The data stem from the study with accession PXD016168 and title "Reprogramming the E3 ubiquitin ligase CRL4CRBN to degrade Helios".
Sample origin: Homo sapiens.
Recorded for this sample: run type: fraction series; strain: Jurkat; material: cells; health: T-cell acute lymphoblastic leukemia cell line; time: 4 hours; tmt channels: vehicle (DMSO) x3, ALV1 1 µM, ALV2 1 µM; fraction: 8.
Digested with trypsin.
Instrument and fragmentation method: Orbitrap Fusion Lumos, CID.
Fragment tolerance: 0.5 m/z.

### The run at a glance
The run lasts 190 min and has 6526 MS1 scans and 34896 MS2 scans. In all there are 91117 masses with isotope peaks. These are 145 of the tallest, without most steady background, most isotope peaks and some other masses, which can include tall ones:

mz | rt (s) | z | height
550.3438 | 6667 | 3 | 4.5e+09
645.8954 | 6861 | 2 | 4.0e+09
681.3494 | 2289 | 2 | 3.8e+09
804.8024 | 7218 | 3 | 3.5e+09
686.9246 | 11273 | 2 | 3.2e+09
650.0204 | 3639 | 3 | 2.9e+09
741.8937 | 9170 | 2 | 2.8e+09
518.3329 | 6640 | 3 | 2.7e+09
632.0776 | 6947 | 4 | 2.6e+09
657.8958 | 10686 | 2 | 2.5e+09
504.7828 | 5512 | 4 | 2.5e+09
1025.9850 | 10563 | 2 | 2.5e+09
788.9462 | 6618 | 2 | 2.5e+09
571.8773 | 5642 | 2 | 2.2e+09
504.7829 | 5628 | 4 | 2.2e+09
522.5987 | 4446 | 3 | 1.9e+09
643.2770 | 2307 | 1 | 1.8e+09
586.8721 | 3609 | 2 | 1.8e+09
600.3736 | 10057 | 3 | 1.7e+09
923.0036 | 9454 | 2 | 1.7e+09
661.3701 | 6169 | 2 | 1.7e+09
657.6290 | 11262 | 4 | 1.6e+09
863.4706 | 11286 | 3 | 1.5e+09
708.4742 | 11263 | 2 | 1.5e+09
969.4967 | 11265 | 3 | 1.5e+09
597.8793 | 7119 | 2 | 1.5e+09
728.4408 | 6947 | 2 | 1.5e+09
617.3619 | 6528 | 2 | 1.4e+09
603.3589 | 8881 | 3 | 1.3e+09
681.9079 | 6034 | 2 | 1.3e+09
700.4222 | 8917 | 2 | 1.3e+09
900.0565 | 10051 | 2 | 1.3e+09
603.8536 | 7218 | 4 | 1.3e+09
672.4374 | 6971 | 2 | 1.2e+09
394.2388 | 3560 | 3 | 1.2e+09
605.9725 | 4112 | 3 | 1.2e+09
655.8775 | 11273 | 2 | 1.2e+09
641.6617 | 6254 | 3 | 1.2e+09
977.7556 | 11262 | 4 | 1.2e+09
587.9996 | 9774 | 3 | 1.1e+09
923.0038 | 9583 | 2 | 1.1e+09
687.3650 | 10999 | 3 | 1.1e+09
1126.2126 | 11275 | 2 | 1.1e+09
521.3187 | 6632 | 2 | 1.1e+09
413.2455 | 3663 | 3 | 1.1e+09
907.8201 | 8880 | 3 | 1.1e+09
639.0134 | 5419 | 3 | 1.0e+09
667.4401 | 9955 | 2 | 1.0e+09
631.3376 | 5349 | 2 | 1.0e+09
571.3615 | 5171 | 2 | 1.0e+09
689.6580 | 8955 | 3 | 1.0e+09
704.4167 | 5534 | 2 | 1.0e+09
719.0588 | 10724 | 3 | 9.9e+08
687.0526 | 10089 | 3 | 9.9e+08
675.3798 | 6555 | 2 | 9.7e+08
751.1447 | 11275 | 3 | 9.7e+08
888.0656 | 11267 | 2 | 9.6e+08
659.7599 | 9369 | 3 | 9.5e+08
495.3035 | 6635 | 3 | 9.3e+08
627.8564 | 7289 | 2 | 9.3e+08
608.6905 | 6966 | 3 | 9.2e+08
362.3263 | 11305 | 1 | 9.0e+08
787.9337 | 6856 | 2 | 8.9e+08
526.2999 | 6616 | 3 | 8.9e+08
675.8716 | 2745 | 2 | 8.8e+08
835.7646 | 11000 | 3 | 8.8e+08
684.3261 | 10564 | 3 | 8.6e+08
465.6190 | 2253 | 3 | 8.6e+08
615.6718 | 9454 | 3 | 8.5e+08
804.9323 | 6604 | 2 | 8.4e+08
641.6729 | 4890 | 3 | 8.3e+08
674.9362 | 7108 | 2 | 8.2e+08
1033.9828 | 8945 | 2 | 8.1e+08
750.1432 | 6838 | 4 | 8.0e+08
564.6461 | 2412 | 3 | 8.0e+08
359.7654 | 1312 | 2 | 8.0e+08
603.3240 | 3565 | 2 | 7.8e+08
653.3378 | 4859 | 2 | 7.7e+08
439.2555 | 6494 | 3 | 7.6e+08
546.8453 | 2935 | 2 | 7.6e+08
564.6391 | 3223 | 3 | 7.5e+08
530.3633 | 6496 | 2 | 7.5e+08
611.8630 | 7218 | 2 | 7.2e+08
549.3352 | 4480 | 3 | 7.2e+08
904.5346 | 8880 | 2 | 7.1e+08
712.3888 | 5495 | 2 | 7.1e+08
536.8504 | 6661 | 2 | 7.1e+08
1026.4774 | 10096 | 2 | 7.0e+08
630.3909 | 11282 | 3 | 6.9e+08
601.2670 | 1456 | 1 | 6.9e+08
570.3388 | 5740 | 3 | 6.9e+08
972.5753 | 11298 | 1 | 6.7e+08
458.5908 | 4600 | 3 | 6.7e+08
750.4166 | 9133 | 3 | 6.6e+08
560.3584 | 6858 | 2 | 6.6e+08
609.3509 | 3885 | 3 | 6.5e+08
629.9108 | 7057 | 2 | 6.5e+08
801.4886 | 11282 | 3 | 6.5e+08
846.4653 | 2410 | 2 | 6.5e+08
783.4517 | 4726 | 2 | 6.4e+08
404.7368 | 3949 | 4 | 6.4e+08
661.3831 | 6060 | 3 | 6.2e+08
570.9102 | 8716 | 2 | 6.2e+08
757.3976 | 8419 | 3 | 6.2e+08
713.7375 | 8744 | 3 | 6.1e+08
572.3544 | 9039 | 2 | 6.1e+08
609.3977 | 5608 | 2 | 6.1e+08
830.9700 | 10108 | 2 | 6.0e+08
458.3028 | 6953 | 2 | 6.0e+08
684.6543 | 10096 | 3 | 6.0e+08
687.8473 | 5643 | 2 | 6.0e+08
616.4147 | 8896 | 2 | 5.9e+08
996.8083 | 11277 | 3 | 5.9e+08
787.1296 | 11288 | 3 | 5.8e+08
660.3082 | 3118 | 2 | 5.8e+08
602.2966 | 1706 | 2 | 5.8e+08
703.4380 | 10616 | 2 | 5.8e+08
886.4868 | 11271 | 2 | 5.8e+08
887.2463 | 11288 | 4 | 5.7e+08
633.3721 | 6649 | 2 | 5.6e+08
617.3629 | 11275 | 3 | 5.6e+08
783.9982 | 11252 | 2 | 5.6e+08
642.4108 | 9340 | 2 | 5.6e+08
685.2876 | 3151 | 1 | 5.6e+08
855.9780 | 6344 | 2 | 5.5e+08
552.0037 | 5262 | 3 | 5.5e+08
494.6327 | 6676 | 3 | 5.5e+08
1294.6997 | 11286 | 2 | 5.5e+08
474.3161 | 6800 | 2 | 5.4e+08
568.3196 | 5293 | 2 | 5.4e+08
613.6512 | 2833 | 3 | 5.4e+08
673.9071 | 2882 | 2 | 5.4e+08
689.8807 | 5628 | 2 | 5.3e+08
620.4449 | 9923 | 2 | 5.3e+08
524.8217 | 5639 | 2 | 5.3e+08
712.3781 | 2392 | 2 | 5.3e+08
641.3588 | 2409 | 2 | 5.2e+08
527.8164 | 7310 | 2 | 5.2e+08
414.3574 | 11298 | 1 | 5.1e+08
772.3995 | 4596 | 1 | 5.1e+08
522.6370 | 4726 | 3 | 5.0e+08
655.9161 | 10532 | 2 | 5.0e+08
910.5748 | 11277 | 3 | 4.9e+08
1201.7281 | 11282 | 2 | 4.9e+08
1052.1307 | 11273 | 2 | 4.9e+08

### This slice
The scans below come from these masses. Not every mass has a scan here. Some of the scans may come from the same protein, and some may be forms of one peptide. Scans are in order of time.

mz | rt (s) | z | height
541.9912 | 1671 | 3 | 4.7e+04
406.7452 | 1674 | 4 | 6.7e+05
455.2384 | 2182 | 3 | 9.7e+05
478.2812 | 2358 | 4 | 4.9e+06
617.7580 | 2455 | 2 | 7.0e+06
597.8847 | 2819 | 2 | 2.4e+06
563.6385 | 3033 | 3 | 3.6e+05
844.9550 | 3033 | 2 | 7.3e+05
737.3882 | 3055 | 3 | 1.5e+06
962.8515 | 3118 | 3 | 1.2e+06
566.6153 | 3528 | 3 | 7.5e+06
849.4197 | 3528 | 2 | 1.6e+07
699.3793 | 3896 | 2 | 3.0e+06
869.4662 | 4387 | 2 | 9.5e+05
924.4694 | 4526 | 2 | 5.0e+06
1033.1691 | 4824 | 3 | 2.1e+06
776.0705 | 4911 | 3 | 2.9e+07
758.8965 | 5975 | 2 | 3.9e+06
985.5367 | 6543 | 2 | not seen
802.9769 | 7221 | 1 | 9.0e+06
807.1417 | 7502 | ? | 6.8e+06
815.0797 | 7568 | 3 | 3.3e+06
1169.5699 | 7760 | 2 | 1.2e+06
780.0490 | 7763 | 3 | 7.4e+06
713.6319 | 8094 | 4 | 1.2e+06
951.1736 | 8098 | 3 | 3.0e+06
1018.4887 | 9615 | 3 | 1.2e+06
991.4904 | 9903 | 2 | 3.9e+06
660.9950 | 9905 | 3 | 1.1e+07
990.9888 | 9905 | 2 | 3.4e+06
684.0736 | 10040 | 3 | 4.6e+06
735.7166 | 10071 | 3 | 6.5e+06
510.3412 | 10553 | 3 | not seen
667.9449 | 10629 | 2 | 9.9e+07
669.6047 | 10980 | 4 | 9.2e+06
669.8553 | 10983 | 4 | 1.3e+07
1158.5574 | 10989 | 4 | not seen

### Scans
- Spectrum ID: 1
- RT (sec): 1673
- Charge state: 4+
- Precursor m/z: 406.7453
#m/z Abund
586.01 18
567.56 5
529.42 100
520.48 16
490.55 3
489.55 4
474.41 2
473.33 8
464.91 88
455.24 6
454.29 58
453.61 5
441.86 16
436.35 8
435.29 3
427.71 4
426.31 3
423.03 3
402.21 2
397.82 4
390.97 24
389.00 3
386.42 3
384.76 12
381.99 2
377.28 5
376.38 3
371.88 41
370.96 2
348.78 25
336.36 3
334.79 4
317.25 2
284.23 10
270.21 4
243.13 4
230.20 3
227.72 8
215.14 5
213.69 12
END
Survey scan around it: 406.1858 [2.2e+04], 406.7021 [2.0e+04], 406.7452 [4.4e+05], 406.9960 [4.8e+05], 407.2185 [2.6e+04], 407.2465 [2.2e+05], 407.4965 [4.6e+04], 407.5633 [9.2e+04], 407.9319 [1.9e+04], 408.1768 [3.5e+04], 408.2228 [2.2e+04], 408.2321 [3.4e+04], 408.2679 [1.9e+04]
Interpreted peaks: 376.38 y1+ +K[TMT6plex]; 473.33 y2+ +P; 371.88 y4++ +LR; 464.91 y6++ +GE; 529.42 y7++ +E; 586.01 y8++ +L; 390.97 y8+++; 317.25 b1+ +[TMT6plex]-S; 454.29 b2+ +H; 227.72 b2++; 284.23 b3++ +L; 348.78 b4++ +E; 441.86 b6++ +GE; 384.76 b8+++ +LR; 520.48 y7-H2O++; 426.31 a2+; 436.35 y5++ or b2-H2O+; 455.24 b2+ 13C; 474.41 y2+ 13C
Sequence: [TMT6plex]-SHLEGELRPK[TMT6plex]
Probability: 99%

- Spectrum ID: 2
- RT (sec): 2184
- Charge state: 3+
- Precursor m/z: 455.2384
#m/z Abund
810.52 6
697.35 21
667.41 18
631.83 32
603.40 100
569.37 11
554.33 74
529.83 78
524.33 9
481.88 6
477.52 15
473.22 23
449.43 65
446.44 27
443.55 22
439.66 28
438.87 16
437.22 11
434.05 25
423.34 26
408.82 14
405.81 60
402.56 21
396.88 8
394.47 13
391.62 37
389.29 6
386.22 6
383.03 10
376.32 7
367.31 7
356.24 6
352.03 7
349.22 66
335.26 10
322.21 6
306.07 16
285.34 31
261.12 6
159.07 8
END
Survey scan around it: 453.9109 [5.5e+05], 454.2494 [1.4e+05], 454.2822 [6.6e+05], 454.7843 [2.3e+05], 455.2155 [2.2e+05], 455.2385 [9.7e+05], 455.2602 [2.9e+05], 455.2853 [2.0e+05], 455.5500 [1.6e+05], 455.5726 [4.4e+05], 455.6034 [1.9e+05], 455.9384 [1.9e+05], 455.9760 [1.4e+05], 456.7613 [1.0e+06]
Interpreted peaks: 322.21 y2+ +FR; 423.34 y3+ +T; 554.33 y4+ +M; 667.41 y5+ +I; 367.31 b1+ +[TMT6plex]-H; 569.37 b3+ +SD; 285.34 b3++; 697.35 b4+ +Q; 349.22 b4++; 810.52 b5+ +I; 405.81 b5++; 389.29 y6-H2O++; 396.88 b5-H2O++; 449.43 precursor-H2O+++
Sequence: [TMT6plex]-HSDQIMTFR
Probability: 99%

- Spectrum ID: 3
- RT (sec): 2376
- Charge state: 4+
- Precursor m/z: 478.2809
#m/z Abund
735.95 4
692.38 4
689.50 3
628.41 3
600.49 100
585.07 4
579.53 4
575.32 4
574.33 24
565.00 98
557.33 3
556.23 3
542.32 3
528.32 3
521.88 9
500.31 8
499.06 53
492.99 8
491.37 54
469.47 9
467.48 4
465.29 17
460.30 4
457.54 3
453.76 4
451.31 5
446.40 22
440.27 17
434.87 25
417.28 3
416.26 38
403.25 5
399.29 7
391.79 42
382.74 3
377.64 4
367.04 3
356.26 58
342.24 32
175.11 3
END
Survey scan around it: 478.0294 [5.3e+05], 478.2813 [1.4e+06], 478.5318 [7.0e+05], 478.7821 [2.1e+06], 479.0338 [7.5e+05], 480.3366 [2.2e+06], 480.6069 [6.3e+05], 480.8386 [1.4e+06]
Interpreted peaks: 175.11 y1+ +R; 440.27 y4+ +PPA; 434.87 y6++ +AK[TMT6plex]; 491.37 y7++ +L; 565.00 y8++ +F; 600.49 y9++ +A; 446.40 y10+++ +H; 499.06 y12+++ +TG; 416.26 b2+ +[TMT6plex]-AD; 574.33 b4+ +TG; 356.26 b5++ +H; 391.79 b6++ +A; 465.29 b7++ +F; 521.88 b8++ +L; 735.95 b10++ +AK[TMT6plex]; 417.28 b2+ 13C; 575.32 b4+ 13C
Sequence: [TMT6plex]-ADTGHAFLAK[TMT6plex]PPAR
Probability: 99%

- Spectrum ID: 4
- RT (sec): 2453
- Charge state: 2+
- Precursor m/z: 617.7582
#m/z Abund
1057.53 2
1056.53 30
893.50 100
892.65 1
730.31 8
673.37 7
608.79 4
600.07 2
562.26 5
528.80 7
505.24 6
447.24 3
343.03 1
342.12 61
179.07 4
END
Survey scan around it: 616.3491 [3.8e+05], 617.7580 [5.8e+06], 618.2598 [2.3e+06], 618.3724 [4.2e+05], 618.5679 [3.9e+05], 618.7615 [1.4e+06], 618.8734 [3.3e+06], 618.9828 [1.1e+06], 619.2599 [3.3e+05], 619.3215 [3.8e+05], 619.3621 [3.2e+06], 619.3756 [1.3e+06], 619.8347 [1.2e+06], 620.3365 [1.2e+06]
Interpreted peaks: 179.07 y1+ +C[Carbamidomethyl]; 342.12 y2+ +Y; 562.26 y4+ +GY; 673.37 b4+; 893.50 b6+ +GY; 1056.53 b7+ +Y; 608.79 precursor-H2O++; 1057.53 b7+ 13C
Sequence: [TMT6plex]-C[Carbamidomethyl]DPAGYYC[Carbamidomethyl]
Probability: 99%

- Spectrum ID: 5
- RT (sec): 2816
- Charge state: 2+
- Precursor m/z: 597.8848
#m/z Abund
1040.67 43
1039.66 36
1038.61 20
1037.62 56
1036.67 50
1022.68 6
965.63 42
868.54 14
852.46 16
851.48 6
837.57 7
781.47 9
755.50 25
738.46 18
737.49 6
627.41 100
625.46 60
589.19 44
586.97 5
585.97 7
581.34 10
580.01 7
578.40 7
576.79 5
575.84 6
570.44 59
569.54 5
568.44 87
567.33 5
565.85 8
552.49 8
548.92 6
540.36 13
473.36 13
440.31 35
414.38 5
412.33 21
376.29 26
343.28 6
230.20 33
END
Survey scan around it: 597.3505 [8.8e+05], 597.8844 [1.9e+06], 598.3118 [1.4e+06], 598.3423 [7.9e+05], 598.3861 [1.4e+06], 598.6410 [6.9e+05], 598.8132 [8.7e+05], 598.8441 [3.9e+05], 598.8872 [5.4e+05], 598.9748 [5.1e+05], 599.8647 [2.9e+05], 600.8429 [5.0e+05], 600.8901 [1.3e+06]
Interpreted peaks: 376.29 y1+ +K[TMT6plex]; 473.36 y2+ +P; 570.44 y3+ +P; 627.41 y4+ +G; 755.50 y5+ +Q; 868.54 y6+ +L; 440.31 b2+ +[TMT6plex]-PL; 568.44 b3+ +Q; 625.46 b4+ +G; 552.49 y3-H2O+; 737.49 y5-H2O+; 738.46 y5-NH3+; 851.48 y6-NH3+; 412.33 a2+; 540.36 a3+; 589.19 precursor-H2O++; 569.54 b3+ 13C
Sequence: [TMT6plex]-PLQGPPK[TMT6plex]
Probability: 99%

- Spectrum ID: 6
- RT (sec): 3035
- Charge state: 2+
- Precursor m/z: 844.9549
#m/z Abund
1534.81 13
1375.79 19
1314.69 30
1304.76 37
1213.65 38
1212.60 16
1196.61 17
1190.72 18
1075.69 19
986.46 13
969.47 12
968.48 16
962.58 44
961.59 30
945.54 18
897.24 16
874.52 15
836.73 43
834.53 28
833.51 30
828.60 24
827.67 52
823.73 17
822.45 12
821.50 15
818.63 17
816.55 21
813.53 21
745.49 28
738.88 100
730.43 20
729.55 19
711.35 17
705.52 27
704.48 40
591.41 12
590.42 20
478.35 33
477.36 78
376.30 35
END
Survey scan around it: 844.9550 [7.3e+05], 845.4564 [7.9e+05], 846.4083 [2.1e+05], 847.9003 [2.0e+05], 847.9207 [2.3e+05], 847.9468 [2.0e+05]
Interpreted peaks: 376.30 y1+ +K[TMT6plex]; 477.36 y2+ +T; 590.42 y3+ +I; 704.48 y4+ +N; 833.51 y5+ +E; 961.59 y6+ +Q; 738.88 y11++; 1212.60 b11+; 816.55 y5-NH3+; 729.55 y11-H2O++; 711.35 b7-NH3+; 968.48 b9-NH3+; 478.35 y2+ 13C; 969.47 b9-NH3+ 13C
Sequence: NVTANDLQENITK[TMT6plex]
Probability: 99%

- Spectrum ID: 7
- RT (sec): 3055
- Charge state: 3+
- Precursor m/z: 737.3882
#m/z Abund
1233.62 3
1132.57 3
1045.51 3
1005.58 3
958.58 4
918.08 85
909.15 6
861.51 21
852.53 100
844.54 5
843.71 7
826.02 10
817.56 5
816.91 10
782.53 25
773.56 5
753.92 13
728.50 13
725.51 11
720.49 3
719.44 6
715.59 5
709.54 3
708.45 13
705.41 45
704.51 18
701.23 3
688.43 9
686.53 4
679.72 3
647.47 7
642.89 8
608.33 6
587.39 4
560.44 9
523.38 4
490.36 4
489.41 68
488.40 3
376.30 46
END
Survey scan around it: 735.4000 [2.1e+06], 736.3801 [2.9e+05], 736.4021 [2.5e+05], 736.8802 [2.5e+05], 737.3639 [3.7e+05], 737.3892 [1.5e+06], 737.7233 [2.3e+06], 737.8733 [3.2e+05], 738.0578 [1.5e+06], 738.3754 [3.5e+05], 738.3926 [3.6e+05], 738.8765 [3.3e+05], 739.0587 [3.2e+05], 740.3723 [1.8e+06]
Interpreted peaks: 376.30 y1+ +K[TMT6plex]; 489.41 y2+ +I; 560.44 y3+ +A; 647.47 y4+ +S; 704.51 y5+ +G; 817.56 y6+ +I; 587.39 b4+; 958.58 b7+ +QEN; 1045.51 b8+ +S; 523.38 b8++; 1132.57 b9+ +S; 1233.62 b10+ +T; 753.92 b12++ +C[Carbamidomethyl]I; 782.53 b13++ +G; 826.02 b14++ +S; 861.51 b15++ +A; 918.08 b16++ +I; 686.53 y5-H2O+; 608.33 b10-H2O++; 688.43 b11-H2O++; 773.56 b13-H2O++; 816.91 b14-H2O++; 852.53 b15-H2O++; 909.15 b16-H2O++; 490.36 y2+ 13C
Sequence: [TMT6plex]-ASAQQENSSTC[Carbamidomethyl]IGSAIK[TMT6plex]
Probability: 99%

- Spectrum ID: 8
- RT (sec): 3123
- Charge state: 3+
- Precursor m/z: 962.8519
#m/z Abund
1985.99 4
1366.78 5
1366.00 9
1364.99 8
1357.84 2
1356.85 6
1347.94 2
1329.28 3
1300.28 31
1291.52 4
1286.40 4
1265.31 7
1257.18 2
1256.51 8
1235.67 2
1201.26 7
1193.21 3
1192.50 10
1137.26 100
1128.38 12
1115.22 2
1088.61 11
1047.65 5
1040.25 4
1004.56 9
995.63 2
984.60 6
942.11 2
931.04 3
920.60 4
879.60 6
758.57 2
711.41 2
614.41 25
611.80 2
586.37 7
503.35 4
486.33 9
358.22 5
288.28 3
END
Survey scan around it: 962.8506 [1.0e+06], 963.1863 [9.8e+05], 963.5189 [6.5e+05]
Interpreted peaks: 288.28 y2+ +LR; 984.60 y9+; 920.60 y18++; 1004.56 y20++ +PA; 1040.25 y21++ +A; 1088.61 y22++ +P; 1137.26 y23++ +P; 758.57 y23+++; 1201.26 y24++ +Q; 1265.31 y25++ +Q; 358.22 b1+ +[TMT6plex]-Q; 486.33 b2+ +Q; 614.41 b3+ +Q; 711.41 b4+ +P; 879.60 b6+ +PA; 1047.65 b8+ +PA; 1235.67 b23++; 1300.28 b24++ +E; 1356.85 b25++ +L; 995.63 y20-H2O++; 1128.38 y23-H2O++; 1347.94 b25-H2O++; 586.37 a3+; 1192.50 y24-H2O++ or y24-NH3++
Sequence: [TMT6plex]-QQQPPAPAPAAQGTSSRPQASALELR
Probability: 90%

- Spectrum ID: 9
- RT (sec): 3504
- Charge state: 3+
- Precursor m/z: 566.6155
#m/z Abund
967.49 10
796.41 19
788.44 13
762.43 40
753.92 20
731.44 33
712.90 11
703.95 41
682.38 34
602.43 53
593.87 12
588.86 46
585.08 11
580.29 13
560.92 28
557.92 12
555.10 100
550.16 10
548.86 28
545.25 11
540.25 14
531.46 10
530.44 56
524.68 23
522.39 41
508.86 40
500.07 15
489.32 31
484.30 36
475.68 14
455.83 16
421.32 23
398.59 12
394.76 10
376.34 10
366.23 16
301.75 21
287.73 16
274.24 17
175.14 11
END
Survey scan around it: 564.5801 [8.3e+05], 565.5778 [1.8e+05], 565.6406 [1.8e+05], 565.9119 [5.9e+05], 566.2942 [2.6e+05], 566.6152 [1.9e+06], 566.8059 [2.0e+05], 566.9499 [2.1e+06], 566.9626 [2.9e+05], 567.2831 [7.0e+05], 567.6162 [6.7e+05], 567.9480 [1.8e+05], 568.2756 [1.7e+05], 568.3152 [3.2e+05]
Interpreted peaks: 175.14 y1+ +R; 274.24 y2+ +V; 421.32 y3+ +F; 522.39 y4+ +T; 682.38 y5+ +C[Carbamidomethyl]; 796.41 y6+ +N; 398.59 y6++; 455.83 y7++ +N; 967.49 y8+ +G; 484.30 y8++; 548.86 y9++ +E; 489.32 b2+ +[TMT6plex]-C[Carbamidomethyl]V; 602.43 b3+ +I; 731.44 b4+ +E; 788.44 b5+ +G; 394.76 b5++; 508.86 b7++ +NN; 588.86 b8++ +C[Carbamidomethyl]; 712.90 b10++ +TF; 762.43 b11++ +V; 703.95 b10-H2O++; 560.92 precursor-H2O+++
Sequence: [TMT6plex]-C[Carbamidomethyl]VIEGNNC[Carbamidomethyl]TFVR
Probability: 99%

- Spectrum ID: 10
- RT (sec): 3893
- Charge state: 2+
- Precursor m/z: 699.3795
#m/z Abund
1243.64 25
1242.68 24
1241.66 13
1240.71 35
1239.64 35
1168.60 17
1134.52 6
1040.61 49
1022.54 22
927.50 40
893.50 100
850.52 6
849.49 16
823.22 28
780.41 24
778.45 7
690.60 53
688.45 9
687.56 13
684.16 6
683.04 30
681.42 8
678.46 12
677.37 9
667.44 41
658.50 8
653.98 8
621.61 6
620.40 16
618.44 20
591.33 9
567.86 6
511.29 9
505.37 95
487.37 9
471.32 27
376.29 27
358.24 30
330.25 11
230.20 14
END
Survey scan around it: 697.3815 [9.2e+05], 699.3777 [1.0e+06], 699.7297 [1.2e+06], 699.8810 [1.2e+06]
Interpreted peaks: 376.29 y1+ +K[TMT6plex]; 505.37 y2+ +E; 620.40 y3+ +D; 780.41 y4+ +C[Carbamidomethyl]; 927.50 y5+ +F; 1040.61 y6+ +L; 358.24 b1+ +[TMT6plex]-Q; 471.32 b2+ +L; 618.44 b3+ +F; 778.45 b4+ +C[Carbamidomethyl]; 893.50 b5+ +D; 1022.54 b6+ +E; 487.37 y2-H2O+; 330.25 a1+; 690.60 precursor-H2O++
Sequence: [TMT6plex]-QLFC[Carbamidomethyl]DEK[TMT6plex]
Probability: 99%

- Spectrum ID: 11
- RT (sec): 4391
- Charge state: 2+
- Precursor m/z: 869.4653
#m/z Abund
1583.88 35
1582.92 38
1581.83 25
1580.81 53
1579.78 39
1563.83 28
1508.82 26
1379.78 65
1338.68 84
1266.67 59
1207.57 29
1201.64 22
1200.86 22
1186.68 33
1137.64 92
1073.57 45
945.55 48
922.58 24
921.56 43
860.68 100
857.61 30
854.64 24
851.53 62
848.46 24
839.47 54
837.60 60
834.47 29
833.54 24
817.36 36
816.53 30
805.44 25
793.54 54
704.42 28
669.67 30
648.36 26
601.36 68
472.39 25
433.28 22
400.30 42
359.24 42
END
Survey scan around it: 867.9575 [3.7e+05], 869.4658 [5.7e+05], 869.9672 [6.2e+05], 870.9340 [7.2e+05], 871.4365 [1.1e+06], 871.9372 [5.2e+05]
Interpreted peaks: 793.54 y6+; 922.58 y7+ +E; 1137.64 y9+ +SQ; 1266.67 y10+ +E; 1379.78 y11+ +L; 359.24 b1+ +[TMT6plex]-E; 472.39 b2+ +L; 601.36 b3+ +E; 816.53 b5+ +SQ; 945.55 b6+ +E; 1073.57 b7+ +Q; 1186.68 b8+ +I; 1563.83 b11+ +TYI; 433.28 y3-H2O+; 648.36 y5-NH3+; 860.68 precursor-H2O++
Sequence: [TMT6plex]-ELESQEQITYIR
Probability: 99%

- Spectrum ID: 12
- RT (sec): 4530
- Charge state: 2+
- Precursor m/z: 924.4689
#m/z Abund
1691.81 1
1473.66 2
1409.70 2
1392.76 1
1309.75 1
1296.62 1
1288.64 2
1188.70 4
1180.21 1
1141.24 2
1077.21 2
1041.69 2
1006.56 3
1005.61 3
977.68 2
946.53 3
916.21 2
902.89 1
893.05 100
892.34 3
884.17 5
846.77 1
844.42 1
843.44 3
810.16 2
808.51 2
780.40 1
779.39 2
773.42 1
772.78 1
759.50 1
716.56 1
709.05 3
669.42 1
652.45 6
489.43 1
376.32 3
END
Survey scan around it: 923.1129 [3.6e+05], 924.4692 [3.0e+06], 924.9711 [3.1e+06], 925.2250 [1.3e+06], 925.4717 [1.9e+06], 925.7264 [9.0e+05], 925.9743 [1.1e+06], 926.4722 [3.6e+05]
Interpreted peaks: 376.32 y1+ +K[TMT6plex]; 489.43 y2+ +L; 716.56 y4+ +NL; 1005.61 y6+ +C[Carbamidomethyl]E; 843.44 b5+; 844.42 b5+ 13C
Sequence: [TMT6plex]-YM[Oxidation]STDC[Carbamidomethyl]ENLLK[TMT6plex]
Probability: 65%

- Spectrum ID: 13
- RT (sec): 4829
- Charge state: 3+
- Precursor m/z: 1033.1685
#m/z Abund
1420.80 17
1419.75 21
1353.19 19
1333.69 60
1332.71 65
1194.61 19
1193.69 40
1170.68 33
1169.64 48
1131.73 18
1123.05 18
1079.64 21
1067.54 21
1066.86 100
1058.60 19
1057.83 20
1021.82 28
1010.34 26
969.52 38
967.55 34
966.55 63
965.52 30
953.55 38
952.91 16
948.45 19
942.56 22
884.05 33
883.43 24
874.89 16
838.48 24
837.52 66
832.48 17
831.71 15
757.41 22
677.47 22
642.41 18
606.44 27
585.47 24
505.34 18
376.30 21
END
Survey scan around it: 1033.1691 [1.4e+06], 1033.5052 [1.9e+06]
Interpreted peaks: 376.30 y1+ +K[TMT6plex]; 505.34 y2+ +E; 606.44 y3+ +T; 677.47 y4+ +A; 837.52 y5+ +C[Carbamidomethyl]; 966.55 y6+ +E; 1079.64 y7+ +L; 1193.69 y8+ +N; 883.43 y13++; 1021.82 y15++ +LY; 642.41 b4+; 757.41 b5+ +D; 942.56 b7+ +GQ; 1169.64 b9+ +NL; 585.47 b9++; 1332.71 b10+ +Y; 1419.75 b11+ +S; 952.91 b15++; 1010.34 b16++ +N; 1066.86 b17++ +L; 948.45 y6-H2O+; 1057.83 b17-H2O++; 838.48 y5+ 13C; 967.55 y6+ 13C; 1170.68 b9+ 13C; 1194.61 y8+ 13C; 1333.69 b10+ 13C; 1420.80 b11+ 13C
Sequence: [TMT6plex]-GQNIDGQNLYSNENQNLEC[Carbamidomethyl]ATEK[TMT6plex]
Probability: 99%

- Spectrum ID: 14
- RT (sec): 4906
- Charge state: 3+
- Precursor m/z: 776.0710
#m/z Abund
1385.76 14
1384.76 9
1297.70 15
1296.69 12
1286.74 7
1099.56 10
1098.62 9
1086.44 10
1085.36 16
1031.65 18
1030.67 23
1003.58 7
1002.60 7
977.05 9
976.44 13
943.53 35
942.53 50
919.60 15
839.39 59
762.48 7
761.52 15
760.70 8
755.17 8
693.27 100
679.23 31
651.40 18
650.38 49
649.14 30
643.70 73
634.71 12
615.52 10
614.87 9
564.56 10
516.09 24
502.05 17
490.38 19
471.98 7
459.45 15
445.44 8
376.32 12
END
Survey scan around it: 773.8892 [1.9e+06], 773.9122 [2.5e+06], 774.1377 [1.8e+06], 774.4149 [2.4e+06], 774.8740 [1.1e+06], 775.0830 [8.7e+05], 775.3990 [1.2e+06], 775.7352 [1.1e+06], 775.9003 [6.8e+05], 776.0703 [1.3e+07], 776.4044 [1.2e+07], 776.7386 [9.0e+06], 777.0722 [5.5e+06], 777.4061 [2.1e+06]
Interpreted peaks: 376.32 y1+ +K[TMT6plex]; 490.38 y2+ +N; 650.38 y3+ +C[Carbamidomethyl]; 942.53 y5+ +YE; 471.98 y5++; 1098.62 y7+ +GV; 1296.69 y9+ +PT; 649.14 y9++; 459.45 b5++; 1030.67 b6+ +L; 516.09 b6++; 564.56 b7++ +P; 614.87 b8++ +T; 643.70 b9++ +G; 1384.76 b10+ +V; 693.27 b10++; 839.39 b12++ +YE; 976.44 b14++ +C[Carbamidomethyl]N; 761.52 y4-H2O+; 1002.60 a6+; 651.40 y3+ 13C; 943.53 y5+ 13C; 1031.65 b6+ 13C
Sequence: [TMT6plex]-RLEEC[Carbamidomethyl]LPTGVYEC[Carbamidomethyl]NK[TMT6plex]
Probability: 99%

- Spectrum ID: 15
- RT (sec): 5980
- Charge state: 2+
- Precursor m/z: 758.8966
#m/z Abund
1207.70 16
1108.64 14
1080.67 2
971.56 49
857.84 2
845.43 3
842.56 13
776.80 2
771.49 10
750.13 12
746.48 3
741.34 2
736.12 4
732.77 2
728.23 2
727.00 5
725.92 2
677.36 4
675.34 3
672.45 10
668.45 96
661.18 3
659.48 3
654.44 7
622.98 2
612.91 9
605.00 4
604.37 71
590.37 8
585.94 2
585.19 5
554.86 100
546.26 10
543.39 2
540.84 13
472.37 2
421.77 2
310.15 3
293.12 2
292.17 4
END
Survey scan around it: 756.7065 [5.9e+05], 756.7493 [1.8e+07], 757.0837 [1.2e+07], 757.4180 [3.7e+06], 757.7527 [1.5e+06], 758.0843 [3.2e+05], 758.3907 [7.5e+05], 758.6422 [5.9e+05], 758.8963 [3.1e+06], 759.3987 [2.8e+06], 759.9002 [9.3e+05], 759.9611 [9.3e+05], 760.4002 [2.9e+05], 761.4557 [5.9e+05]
Interpreted peaks: 310.15 y2+ +QY; 546.26 y4+ +HV; 675.34 y5+ +E; 746.48 y6+ +A; 845.43 y7+ +V; 472.37 b2+ +[TMT6plex]-EL; 543.39 b3+ +A; 672.45 b4+ +E; 771.49 b5+ +V; 842.56 b6+ +A; 971.56 b7+ +E; 1108.64 b8+ +H; 554.86 b8++; 1207.70 b9+ +V; 604.37 b9++; 668.45 b10++ +Q; 292.17 y2-H2O+; 654.44 b4-H2O+; 1080.67 a8+; 750.13 precursor-H2O++
Sequence: [TMT6plex]-ELAEVAEHVQY
Probability: 99%

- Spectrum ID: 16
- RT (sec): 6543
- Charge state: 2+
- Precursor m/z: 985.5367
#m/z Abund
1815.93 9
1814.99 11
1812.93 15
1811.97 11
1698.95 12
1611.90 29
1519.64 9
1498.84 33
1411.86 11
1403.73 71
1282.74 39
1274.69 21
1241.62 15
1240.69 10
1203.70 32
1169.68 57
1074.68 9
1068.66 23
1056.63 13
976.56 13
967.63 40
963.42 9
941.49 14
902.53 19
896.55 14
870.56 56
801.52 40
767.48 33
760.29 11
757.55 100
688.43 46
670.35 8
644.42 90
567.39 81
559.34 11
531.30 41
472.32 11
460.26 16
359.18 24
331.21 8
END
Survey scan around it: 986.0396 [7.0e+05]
Interpreted peaks: 567.39 y5+; 767.48 y7+ +AE; 896.55 y8+ +E; 967.63 y9+ +A; 1068.66 y10+ +T; 1169.68 y11+ +T; 1282.74 y12+ +I; 1411.86 y13+ +E; 1498.84 y14+ +S; 1611.90 y15+ +L; 359.18 b1+ +[TMT6plex]-E; 472.32 b2+ +L; 559.34 b3+ +S; 688.43 b4+ +E; 801.52 b5+ +I; 902.53 b6+ +T; 1074.68 b8+ +TA; 1203.70 b9+ +E; 1274.69 b10+ +A; 1403.73 b11+ +E; 1698.95 b14+ +PVV; 670.35 b4-H2O+; 1056.63 b8-H2O+; 331.21 a1+; 531.30 a3+; 976.56 precursor-H2O++
Sequence: [TMT6plex]-ELSEITTAEAEPVVPR
Probability: 99%

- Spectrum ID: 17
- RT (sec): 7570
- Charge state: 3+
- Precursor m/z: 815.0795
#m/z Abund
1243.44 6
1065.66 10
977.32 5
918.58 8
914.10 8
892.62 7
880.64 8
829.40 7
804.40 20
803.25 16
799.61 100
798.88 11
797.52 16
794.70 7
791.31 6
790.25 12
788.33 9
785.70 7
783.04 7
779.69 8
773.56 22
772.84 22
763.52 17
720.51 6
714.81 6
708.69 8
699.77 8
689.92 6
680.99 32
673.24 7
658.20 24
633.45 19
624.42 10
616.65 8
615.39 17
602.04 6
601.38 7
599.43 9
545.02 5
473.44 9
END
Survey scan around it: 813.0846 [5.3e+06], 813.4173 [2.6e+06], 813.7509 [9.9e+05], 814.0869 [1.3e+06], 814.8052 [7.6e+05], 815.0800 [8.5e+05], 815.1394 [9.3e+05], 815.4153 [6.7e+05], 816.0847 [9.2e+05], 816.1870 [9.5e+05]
Interpreted peaks: 720.51 y4+; 918.58 y6+ +TP; 1065.66 y7+ +F; 689.92 b10++; 763.52 b11++ +F; 615.39 y3-H2O+; 799.61 y5-H2O+; 680.99 b10-H2O++; 624.42 b9-H2O++ or y9-H2O++; 633.45 y3+ or y9++
Sequence: [TMT6plex]-EC[Carbamidomethyl]QTSLETSIFTPSPC[Carbamidomethyl]K[TMT6plex]
Probability: 90%

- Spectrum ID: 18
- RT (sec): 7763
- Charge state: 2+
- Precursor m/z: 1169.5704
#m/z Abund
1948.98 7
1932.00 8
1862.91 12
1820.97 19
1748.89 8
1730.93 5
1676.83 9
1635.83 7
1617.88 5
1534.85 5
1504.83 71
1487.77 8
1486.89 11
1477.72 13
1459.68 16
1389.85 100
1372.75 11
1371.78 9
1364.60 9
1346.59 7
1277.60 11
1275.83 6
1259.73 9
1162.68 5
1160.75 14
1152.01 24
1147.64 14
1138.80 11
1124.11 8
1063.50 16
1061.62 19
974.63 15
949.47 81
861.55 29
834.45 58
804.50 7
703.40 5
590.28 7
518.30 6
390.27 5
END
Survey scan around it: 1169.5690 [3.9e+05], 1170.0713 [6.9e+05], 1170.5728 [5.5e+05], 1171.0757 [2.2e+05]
Interpreted peaks: 590.28 y5+; 703.40 y6+ +L; 804.50 y7+ +T; 861.55 y8+ +G; 974.63 y9+ +L; 1061.62 y10+ +S; 1162.68 y11+ +T; 1275.83 y12+ +L; 1389.85 y13+ +N; 1504.83 y14+ +D; 1676.83 y16+ +GD; 1820.97 y18+ +GS; 1948.98 y19+ +Q; 390.27 b1+ +[TMT6plex]-C[Carbamidomethyl]; 518.30 b2+ +Q; 834.45 b6+; 949.47 b7+ +D; 1063.50 b8+ +N; 1277.60 b10+ +LT; 1364.60 b11+ +S; 1477.72 b12+ +L; 1534.85 b13+ +G; 1635.83 b14+ +T; 1748.89 b15+ +L; 1862.91 b16+ +N; 1371.78 y13-H2O+; 1372.75 y13-NH3+; 1486.89 y14-H2O+; 1932.00 y19-NH3+; 1259.73 b10-H2O+; 1346.59 b11-H2O+; 1459.68 b12-H2O+; 1617.88 b14-H2O+; 1730.93 b15-H2O+; 1160.75 precursor-H2O++
Sequence: [TMT6plex]-C[Carbamidomethyl]QGSGDDNLTSLGTLNFPGR
Probability: 99%

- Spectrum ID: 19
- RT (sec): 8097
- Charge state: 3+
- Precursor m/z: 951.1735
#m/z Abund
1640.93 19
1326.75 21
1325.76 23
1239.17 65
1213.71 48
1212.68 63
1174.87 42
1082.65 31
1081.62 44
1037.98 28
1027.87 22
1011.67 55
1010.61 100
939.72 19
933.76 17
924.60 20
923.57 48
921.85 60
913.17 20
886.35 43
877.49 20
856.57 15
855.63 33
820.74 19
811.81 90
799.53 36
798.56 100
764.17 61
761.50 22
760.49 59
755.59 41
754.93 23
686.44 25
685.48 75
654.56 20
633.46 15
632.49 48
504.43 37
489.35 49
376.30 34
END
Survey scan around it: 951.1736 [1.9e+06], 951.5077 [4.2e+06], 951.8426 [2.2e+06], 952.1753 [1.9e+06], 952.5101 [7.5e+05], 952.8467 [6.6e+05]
Interpreted peaks: 376.30 y1+ +K[TMT6plex]; 504.43 y2+ +Q; 632.49 y3+ +Q; 760.49 y4+ +Q; 923.57 y5+ +Y; 1010.61 y6+ +S; 1081.62 y7+ +A; 1212.68 y8+ +M; 1027.87 y17++; 489.35 b3+ +[TMT6plex]-SAT; 685.48 b5+ +PV; 798.56 b6+ +L; 855.63 b7+ +G; 820.74 b15++; 886.35 b16++ +M; 921.85 b17++ +A; 1174.87 b21++; 654.56 b12-H2O++; 754.93 b14-H2O++ or y11-H2O++; 764.17 y11++ or b14++; 1037.98 b19-H2O++ or b19-NH3++; 1325.76 y9+ or b12+; 633.46 y3+ 13C; 686.44 b5+ 13C; 761.50 y4+ 13C; 856.57 b7+ 13C; 924.60 y5+ 13C; 1011.67 y6+ 13C; 1082.65 y7+ 13C; 1213.71 y8+ 13C
Sequence: [TMT6plex]-SATPVLGPNSTANSIMASYQQQK[TMT6plex]
Probability: 99%

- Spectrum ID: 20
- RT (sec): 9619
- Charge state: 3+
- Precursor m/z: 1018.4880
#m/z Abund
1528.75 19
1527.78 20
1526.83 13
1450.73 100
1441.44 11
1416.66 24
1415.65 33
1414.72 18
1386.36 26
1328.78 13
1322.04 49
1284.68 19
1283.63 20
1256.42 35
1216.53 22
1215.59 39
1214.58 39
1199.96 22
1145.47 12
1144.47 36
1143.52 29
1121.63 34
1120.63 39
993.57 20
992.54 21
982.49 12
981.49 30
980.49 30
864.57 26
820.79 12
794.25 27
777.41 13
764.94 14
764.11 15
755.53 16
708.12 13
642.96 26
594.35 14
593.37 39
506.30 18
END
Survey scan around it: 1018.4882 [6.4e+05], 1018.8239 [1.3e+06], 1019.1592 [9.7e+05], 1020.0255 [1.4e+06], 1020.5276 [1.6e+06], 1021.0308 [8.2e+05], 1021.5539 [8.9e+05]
Interpreted peaks: 794.25 y6+; 980.49 y8+ +GE; 1143.52 y9+ +Y; 1214.58 y10+ +A; 1414.72 y12+ +SI; 708.12 y12++; 1527.78 y13+ +I; 506.30 b2+ +[TMT6plex]-LY; 593.37 b3+ +S; 864.57 b6+ +PSS; 992.54 b7+ +Q; 1120.63 b8+ +Q; 1283.63 b9+ +Y; 1526.83 b11+ +QD; 820.79 b12++ +I; 755.53 y13-H2O++; 764.11 b11++ or y13++; 777.41 b5+ or y6-NH3+; 594.35 b3+ 13C; 1121.63 b8+ 13C; 1284.68 b9+ 13C; 1528.75 y13+ 13C
Sequence: [TMT6plex]-LYSPSSQQYQDISIAYGEHLMQEH
Probability: 99%

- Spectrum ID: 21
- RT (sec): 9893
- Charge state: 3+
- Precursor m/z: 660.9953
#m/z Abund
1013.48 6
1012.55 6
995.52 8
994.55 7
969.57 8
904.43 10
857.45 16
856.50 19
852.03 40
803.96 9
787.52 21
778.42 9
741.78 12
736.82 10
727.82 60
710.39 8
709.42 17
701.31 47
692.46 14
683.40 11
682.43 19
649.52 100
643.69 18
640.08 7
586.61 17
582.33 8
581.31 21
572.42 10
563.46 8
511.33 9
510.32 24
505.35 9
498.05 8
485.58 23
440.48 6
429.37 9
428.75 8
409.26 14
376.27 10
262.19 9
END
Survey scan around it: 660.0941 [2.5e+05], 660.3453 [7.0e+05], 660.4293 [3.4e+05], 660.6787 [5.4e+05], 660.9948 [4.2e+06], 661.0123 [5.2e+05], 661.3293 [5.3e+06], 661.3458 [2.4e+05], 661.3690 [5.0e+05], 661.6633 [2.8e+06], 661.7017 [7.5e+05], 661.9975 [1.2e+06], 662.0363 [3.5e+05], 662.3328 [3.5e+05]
Interpreted peaks: 262.19 y2+ +SR; 409.26 y3+ +F; 510.32 y4+ +T; 581.31 y5+ +A; 682.43 y6+ +T; 1012.55 y9+ +DSQ; 563.46 y10++ +L; 709.42 b4+; 856.50 b5+ +F; 969.57 b6+ +L; 586.61 b8++ +DS; 701.31 b10++ +QT; 440.48 y8-H2O++; 994.55 y9-H2O+; 995.52 y9-NH3+; 511.33 y4+ 13C; 582.33 y5+ 13C; 683.40 y6+ 13C; 710.39 b4+ 13C
Sequence: [TMT6plex]-NYMAFLDSQTATFSR
Probability: 99%

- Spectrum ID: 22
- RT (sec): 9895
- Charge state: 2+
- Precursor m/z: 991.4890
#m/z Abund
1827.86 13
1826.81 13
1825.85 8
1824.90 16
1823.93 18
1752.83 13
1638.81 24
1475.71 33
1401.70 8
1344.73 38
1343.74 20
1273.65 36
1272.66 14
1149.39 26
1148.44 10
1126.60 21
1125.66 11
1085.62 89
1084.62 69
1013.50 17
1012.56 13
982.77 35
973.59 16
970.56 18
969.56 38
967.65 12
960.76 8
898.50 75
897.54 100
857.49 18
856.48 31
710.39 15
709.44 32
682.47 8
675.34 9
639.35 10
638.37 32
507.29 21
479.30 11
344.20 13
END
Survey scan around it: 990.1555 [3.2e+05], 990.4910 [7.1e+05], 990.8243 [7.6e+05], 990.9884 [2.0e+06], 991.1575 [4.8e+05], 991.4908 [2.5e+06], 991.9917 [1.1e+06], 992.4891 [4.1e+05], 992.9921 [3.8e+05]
Interpreted peaks: 682.47 y6+; 897.54 y8+ +SQ; 1012.56 y9+ +D; 1125.66 y10+ +L; 1272.66 y11+ +F; 1343.74 y12+ +A; 344.20 b1+ +[TMT6plex]-N; 507.29 b2+ +Y; 638.37 b3+ +M; 709.44 b4+ +A; 856.48 b5+ +F; 969.56 b6+ +L; 1084.62 b7+ +D; 479.30 a2+; 639.35 b3+ 13C; 710.39 b4+ 13C; 857.49 b5+ 13C; 970.56 b6+ 13C
Sequence: [TMT6plex]-NYMAFLDSQTATFSR at M+1
Probability: 55%
Also possible: [TMT6plex]-NYMAFLDSQ[Deamidated]TATFSR 45%
Deamidation and a 13C precursor both add about 1 Da.

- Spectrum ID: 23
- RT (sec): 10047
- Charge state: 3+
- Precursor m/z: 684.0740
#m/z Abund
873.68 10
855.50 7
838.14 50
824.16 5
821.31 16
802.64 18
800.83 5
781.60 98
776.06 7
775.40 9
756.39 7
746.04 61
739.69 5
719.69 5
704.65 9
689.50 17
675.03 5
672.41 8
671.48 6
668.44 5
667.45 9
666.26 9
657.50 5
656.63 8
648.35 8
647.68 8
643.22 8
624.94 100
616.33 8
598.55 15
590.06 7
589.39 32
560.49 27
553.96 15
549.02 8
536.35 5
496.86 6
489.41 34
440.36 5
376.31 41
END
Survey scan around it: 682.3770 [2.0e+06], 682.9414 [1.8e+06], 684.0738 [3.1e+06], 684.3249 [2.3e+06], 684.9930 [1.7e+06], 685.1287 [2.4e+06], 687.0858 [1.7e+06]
Interpreted peaks: 376.31 y1+ +K[TMT6plex]; 489.41 y2+ +L; 560.49 y3+ +A; 689.50 y4+ +E; 802.64 y5+ +I; 873.68 y6+ +A; 643.22 y10++; 440.36 b6++; 496.86 b7++ +L; 553.96 b8++ +N; 589.39 b9++ +A; 624.94 b10++ +A; 746.04 b12++ +IE; 781.60 b13++ +A; 838.14 b14++ +L; 671.48 y4-H2O+
Sequence: [TMT6plex]-VNHGELLNAAIEALK[TMT6plex]
Probability: 99%

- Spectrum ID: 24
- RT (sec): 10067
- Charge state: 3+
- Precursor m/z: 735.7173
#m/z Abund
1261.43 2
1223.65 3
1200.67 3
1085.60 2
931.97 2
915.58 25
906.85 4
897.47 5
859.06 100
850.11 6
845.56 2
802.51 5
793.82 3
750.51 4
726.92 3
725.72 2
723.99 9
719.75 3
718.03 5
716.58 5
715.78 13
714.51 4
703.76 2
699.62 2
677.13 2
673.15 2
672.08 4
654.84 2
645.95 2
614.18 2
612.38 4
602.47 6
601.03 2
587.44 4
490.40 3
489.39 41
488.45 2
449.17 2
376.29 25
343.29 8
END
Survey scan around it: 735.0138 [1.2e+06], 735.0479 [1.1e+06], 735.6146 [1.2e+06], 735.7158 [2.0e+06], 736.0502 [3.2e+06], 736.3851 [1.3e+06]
Interpreted peaks: 376.29 y1+ +K[TMT6plex]; 489.39 y2+ +L; 602.47 y3+ +L; 845.56 y5+ +EN; 931.97 y13++; 343.29 b1+ +[TMT6plex]-I; 587.44 b3+ +PF; 750.51 b4+ +Y; 897.47 b5+ +M[Oxidation]; 1085.60 b7+ +ST; 1200.67 b8+ +D; 601.03 b8++; 802.51 b11++ +C[Carbamidomethyl]EN; 859.06 b12++ +L; 915.58 b13++ +L; 645.95 y9-H2O++; 850.11 b12-H2O++; 490.40 y2+ 13C
Sequence: [TMT6plex]-IPFYM[Oxidation]STDC[Carbamidomethyl]ENLLK[TMT6plex]
Probability: 99%

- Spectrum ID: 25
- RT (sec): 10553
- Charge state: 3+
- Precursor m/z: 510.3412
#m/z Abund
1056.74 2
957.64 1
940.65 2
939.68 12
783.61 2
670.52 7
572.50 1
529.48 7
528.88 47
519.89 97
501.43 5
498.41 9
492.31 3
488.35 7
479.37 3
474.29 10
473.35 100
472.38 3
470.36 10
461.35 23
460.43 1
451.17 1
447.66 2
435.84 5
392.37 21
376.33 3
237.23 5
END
Interpreted peaks: 376.33 y1+ +K[TMT6plex]; 473.35 y2+ +P; 237.23 y2++; 572.50 y3+ +V; 670.52 b4+; 783.61 b5+ +L; 392.37 b5++; 435.84 b6++ +S; 957.64 b7+ +S; 479.37 b7++; 1056.74 b8+ +V; 528.88 b8++; 939.68 b7-H2O+; 470.36 b7-H2O++; 519.89 b8-H2O++; 529.48 a3+; 474.29 y2+ 13C; 940.65 b7-H2O+ 13C
Sequence: [TMT6plex]-TLLLLSSVPK[TMT6plex]
Probability: 99%

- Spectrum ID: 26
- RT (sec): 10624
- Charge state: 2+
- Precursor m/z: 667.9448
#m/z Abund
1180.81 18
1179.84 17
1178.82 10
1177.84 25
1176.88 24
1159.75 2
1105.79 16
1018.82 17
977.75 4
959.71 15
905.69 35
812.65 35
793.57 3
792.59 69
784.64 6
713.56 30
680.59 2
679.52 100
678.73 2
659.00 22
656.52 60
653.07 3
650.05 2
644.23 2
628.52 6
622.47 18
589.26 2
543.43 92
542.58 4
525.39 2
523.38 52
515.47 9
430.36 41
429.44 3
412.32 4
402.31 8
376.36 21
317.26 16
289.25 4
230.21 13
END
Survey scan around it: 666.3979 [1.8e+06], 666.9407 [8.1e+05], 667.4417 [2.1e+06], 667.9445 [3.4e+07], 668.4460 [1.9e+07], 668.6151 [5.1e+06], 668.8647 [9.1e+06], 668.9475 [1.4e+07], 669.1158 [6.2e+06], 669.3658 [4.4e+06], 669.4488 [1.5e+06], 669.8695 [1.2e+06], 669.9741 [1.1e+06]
Interpreted peaks: 376.36 y1+ +K[TMT6plex]; 523.38 y2+ +F; 622.47 y3+ +V; 679.52 y4+ +G; 792.59 y5+ +I; 905.69 y6+ +L; 1018.82 y7+ +L; 317.26 b1+ +[TMT6plex]-S; 430.36 b2+ +L; 543.43 b3+ +L; 656.52 b4+ +I; 713.56 b5+ +G; 812.65 b6+ +V; 959.71 b7+ +F; 412.32 b2-H2O+; 525.39 b3-H2O+; 289.25 a1+; 402.31 a2+; 515.47 a3+; 628.52 a4+; 784.64 a6+; 659.00 precursor-H2O++; 680.59 y4+ 13C; 793.57 y5+ 13C
Sequence: [TMT6plex]-SLLIGVFK[TMT6plex]
Probability: 99%

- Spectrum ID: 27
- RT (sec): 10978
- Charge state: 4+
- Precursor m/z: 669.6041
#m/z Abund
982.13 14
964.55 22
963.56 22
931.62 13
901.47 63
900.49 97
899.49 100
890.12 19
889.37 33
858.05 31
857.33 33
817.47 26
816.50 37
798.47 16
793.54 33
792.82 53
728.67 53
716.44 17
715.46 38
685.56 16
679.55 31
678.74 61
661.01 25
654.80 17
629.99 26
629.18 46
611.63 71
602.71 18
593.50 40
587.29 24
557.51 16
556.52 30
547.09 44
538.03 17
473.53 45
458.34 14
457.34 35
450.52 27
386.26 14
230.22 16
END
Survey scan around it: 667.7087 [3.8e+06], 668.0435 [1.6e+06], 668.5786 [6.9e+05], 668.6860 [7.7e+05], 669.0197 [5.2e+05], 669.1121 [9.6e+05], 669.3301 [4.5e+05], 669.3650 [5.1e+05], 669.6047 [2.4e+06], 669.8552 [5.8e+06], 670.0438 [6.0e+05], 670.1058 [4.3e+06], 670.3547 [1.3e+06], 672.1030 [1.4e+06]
Interpreted peaks: 899.49 y7+; 450.52 y7++; 629.18 y8++ +K[TMT6plex]; 678.74 y9++ +V; 792.82 y11++ +EV; 857.33 y12++ +E; 654.80 y14+++ +TF; 715.46 b4+; 816.50 b5+ +T; 963.56 b6+ +F; 661.01 b9++ +EEV; 889.37 b11++ +VK[TMT6plex]; 798.47 b5-H2O+; 716.44 b4+ 13C
Sequence: [TMT6plex]-ENLETFEEVVK[TMT6plex]PMMEHVR
Probability: 90%

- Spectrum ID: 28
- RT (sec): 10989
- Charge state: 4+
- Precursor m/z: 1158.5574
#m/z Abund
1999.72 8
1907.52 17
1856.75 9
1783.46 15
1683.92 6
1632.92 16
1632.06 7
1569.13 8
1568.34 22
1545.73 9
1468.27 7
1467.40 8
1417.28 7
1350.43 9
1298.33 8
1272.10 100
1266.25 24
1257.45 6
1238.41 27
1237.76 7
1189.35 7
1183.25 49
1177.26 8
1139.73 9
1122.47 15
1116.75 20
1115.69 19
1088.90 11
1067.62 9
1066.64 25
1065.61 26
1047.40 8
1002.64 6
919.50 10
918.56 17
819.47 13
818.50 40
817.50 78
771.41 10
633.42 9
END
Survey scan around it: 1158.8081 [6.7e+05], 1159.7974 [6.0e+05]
Interpreted peaks: 633.42 y3+ +PC[Carbamidomethyl]K[TMT6plex]; 817.50 y5+ +PS; 918.56 y6+ +T; 1065.61 y7+ +F; 1272.10 y20++; 1139.73 y29+++; 1002.64 b7+; 1115.69 b8+ +L; 1467.40 b25++; 1632.06 b28++ +SLE; 1298.33 y21-H2O++; 818.50 y5+ 13C; 919.50 y6+ 13C
Sequence: [TMT6plex]-QAFTPIDLPC[Carbamidomethyl]GSADESPAGDREC[Carbamidomethyl]QTSLETSIFTPSPC[Carbamidomethyl]K[TMT6plex] at M+3
Probability: 80%
Also possible: [TMT6plex]-QAFTPIDLPC[Carbamidomethyl]GSADESPAGDREC[Carbamidomethyl]Q[Deamidated]TSLETSIFTPSPC[Carbamidomethyl]K[TMT6plex] at M+2 10%
Deamidation and a 13C precursor both add about 1 Da.

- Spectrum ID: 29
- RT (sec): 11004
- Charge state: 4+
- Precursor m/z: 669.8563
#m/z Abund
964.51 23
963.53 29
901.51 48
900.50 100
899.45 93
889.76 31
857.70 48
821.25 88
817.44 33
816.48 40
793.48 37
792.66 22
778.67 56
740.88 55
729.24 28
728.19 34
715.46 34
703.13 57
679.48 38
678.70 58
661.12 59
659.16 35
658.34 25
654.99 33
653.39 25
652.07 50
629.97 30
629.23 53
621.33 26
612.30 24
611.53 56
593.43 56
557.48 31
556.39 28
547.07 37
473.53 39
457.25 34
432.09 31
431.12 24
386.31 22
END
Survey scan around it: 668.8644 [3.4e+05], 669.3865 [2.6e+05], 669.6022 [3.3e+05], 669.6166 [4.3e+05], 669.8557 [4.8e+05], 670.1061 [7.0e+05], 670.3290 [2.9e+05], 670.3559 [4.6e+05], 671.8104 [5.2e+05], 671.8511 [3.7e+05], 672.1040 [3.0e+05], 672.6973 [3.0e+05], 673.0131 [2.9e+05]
Interpreted peaks: 899.45 y7+; 678.70 y9++ +VK[TMT6plex]; 728.19 y10++ +V; 792.66 y11++ +E; 715.46 b4+; 816.48 b5+ +T; 963.53 b6+ +F; 661.12 b9++ +EEV; 653.39 y5-H2O+; 964.51 b6+ 13C
Sequence: [TMT6plex]-ENLETFEEVVK[TMT6plex]PMMEHVR at M+1
Probability: 99%

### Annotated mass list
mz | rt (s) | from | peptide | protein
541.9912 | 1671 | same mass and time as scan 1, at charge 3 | [TMT6plex]-SHLEGELRPK[TMT6plex] | NCOR2
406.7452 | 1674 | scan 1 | [TMT6plex]-SHLEGELRPK[TMT6plex] | NCOR2
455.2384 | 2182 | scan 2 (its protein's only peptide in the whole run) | [TMT6plex]-HSDQIMTFR | ABRAXAS1 (rests on one peptide)
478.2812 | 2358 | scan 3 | [TMT6plex]-ADTGHAFLAK[TMT6plex]PPAR | NCOR2
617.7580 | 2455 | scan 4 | [TMT6plex]-C[Carbamidomethyl]DPAGYYC[Carbamidomethyl] | PSMA6
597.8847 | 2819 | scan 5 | [TMT6plex]-PLQGPPK[TMT6plex] | CHD8
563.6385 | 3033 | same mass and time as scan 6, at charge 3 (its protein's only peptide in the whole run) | NVTANDLQENITK[TMT6plex] | ARHGAP19 (rests on one peptide)
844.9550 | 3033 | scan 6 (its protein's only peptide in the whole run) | NVTANDLQENITK[TMT6plex] | ARHGAP19 (rests on one peptide)
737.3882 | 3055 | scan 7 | [TMT6plex]-ASAQQENSSTC[Carbamidomethyl]IGSAIK[TMT6plex] | CDKN2AIP
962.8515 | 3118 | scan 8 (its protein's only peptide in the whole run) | [TMT6plex]-QQQPPAPAPAAQGTSSRPQASALELR | SREBF1 (rests on one peptide)
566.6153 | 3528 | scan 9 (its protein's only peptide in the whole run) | [TMT6plex]-C[Carbamidomethyl]VIEGNNC[Carbamidomethyl]TFVR | MTPAP (rests on one peptide)
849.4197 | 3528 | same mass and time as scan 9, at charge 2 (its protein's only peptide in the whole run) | [TMT6plex]-C[Carbamidomethyl]VIEGNNC[Carbamidomethyl]TFVR | MTPAP (rests on one peptide)
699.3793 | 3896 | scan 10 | [TMT6plex]-QLFC[Carbamidomethyl]DEK[TMT6plex] | ZNF518A
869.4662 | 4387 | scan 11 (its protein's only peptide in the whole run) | [TMT6plex]-ELESQEQITYIR | CEP112 (rests on one peptide)
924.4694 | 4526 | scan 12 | [TMT6plex]-YM[Oxidation]STDC[Carbamidomethyl]ENLLK[TMT6plex] (uncertain) | MARK2 (or a close relative), if the peptide is right
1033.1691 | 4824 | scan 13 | [TMT6plex]-GQNIDGQNLYSNENQNLEC[Carbamidomethyl]ATEK[TMT6plex] | ZNF518A
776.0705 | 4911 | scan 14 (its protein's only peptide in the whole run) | [TMT6plex]-RLEEC[Carbamidomethyl]LPTGVYEC[Carbamidomethyl]NK[TMT6plex] | SETDB1 (rests on one peptide)
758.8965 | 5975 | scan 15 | [TMT6plex]-ELAEVAEHVQY | GMNN
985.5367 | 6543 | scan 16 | [TMT6plex]-ELSEITTAEAEPVVPR | TSC1
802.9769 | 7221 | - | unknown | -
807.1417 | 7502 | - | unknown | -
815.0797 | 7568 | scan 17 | [TMT6plex]-EC[Carbamidomethyl]QTSLETSIFTPSPC[Carbamidomethyl]K[TMT6plex] | TSC1
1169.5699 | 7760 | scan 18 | [TMT6plex]-C[Carbamidomethyl]QGSGDDNLTSLGTLNFPGR | NR3C1
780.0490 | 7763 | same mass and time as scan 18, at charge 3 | [TMT6plex]-C[Carbamidomethyl]QGSGDDNLTSLGTLNFPGR | NR3C1
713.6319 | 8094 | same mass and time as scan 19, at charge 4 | [TMT6plex]-SATPVLGPNSTANSIMASYQQQK[TMT6plex] | ELP1
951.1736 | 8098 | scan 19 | [TMT6plex]-SATPVLGPNSTANSIMASYQQQK[TMT6plex] | ELP1
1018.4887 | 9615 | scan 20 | [TMT6plex]-LYSPSSQQYQDISIAYGEHLMQEH | ELP1
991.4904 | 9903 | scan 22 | [TMT6plex]-NYMAFLDSQTATFSR at M+1 (uncertain) | ELP1
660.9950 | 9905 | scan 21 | [TMT6plex]-NYMAFLDSQTATFSR | ELP1
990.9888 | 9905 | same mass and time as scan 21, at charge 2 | [TMT6plex]-NYMAFLDSQTATFSR | ELP1
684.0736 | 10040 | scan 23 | [TMT6plex]-VNHGELLNAAIEALK[TMT6plex] | CDKN2AIP
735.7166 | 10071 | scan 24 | [TMT6plex]-IPFYM[Oxidation]STDC[Carbamidomethyl]ENLLK[TMT6plex] | MARK2 (or a close relative)
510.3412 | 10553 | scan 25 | [TMT6plex]-TLLLLSSVPK[TMT6plex] | NR3C1
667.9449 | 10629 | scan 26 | [TMT6plex]-SLLIGVFK[TMT6plex] | CHD8 (or a close relative)
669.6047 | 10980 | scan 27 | [TMT6plex]-ENLETFEEVVK[TMT6plex]PMMEHVR | TSC1
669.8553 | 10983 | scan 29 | [TMT6plex]-ENLETFEEVVK[TMT6plex]PMMEHVR at M+1 | TSC1
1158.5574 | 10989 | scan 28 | [TMT6plex]-QAFTPIDLPC[Carbamidomethyl]GSADESPAGDREC[Carbamidomethyl]QTSLETSIFTPSPC[Carbamidomethyl]K[TMT6plex] at M+3 (uncertain) | TSC1

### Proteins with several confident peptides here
- Scans 1 and 3: 2 peptides of Nuclear receptor corepressor 2 (NCOR2, Q9Y618). These scans cover residues 1950-1963 and 2077-2086 of its 2514 residues.
- Scans 5 and 26: 2 peptides of Chromodomain-helicase-DNA-binding protein 8 (CHD8, Q9HCK8). These scans cover residues 1632-1639 and 1698-1704 of its 2581 residues. 1 of the peptides could also come from a close relative.
- Scans 7 and 23: 2 peptides of CDKN2A-interacting protein (CDKN2AIP, Q9NXV6). These scans cover residues 168-184 and 461-475 of its 580 residues.
- Scans 10 and 13: 2 peptides of Zinc finger protein 518A (ZNF518A, Q6AHZ1). These scans cover residues 7-13 and 725-747 of its 1483 residues.
- Scans 16, 17, 27, 28 and 29: 4 peptides of Hamartin (TSC1, Q92574). These scans cover residues 211-228, 485-500 and 550-587 of its 1164 residues.
- Scans 18 and 25: 2 peptides of Glucocorticoid receptor (NR3C1, P04150). These scans cover residues 367-386 and 668-677 of its 777 residues.
- Scans 19, 20, 21 and 22: 3 peptides of Elongator complex protein 1 (ELP1, O95163). These scans cover residues 977-1000, 1119-1133 and 1282-1304 of its 1332 residues.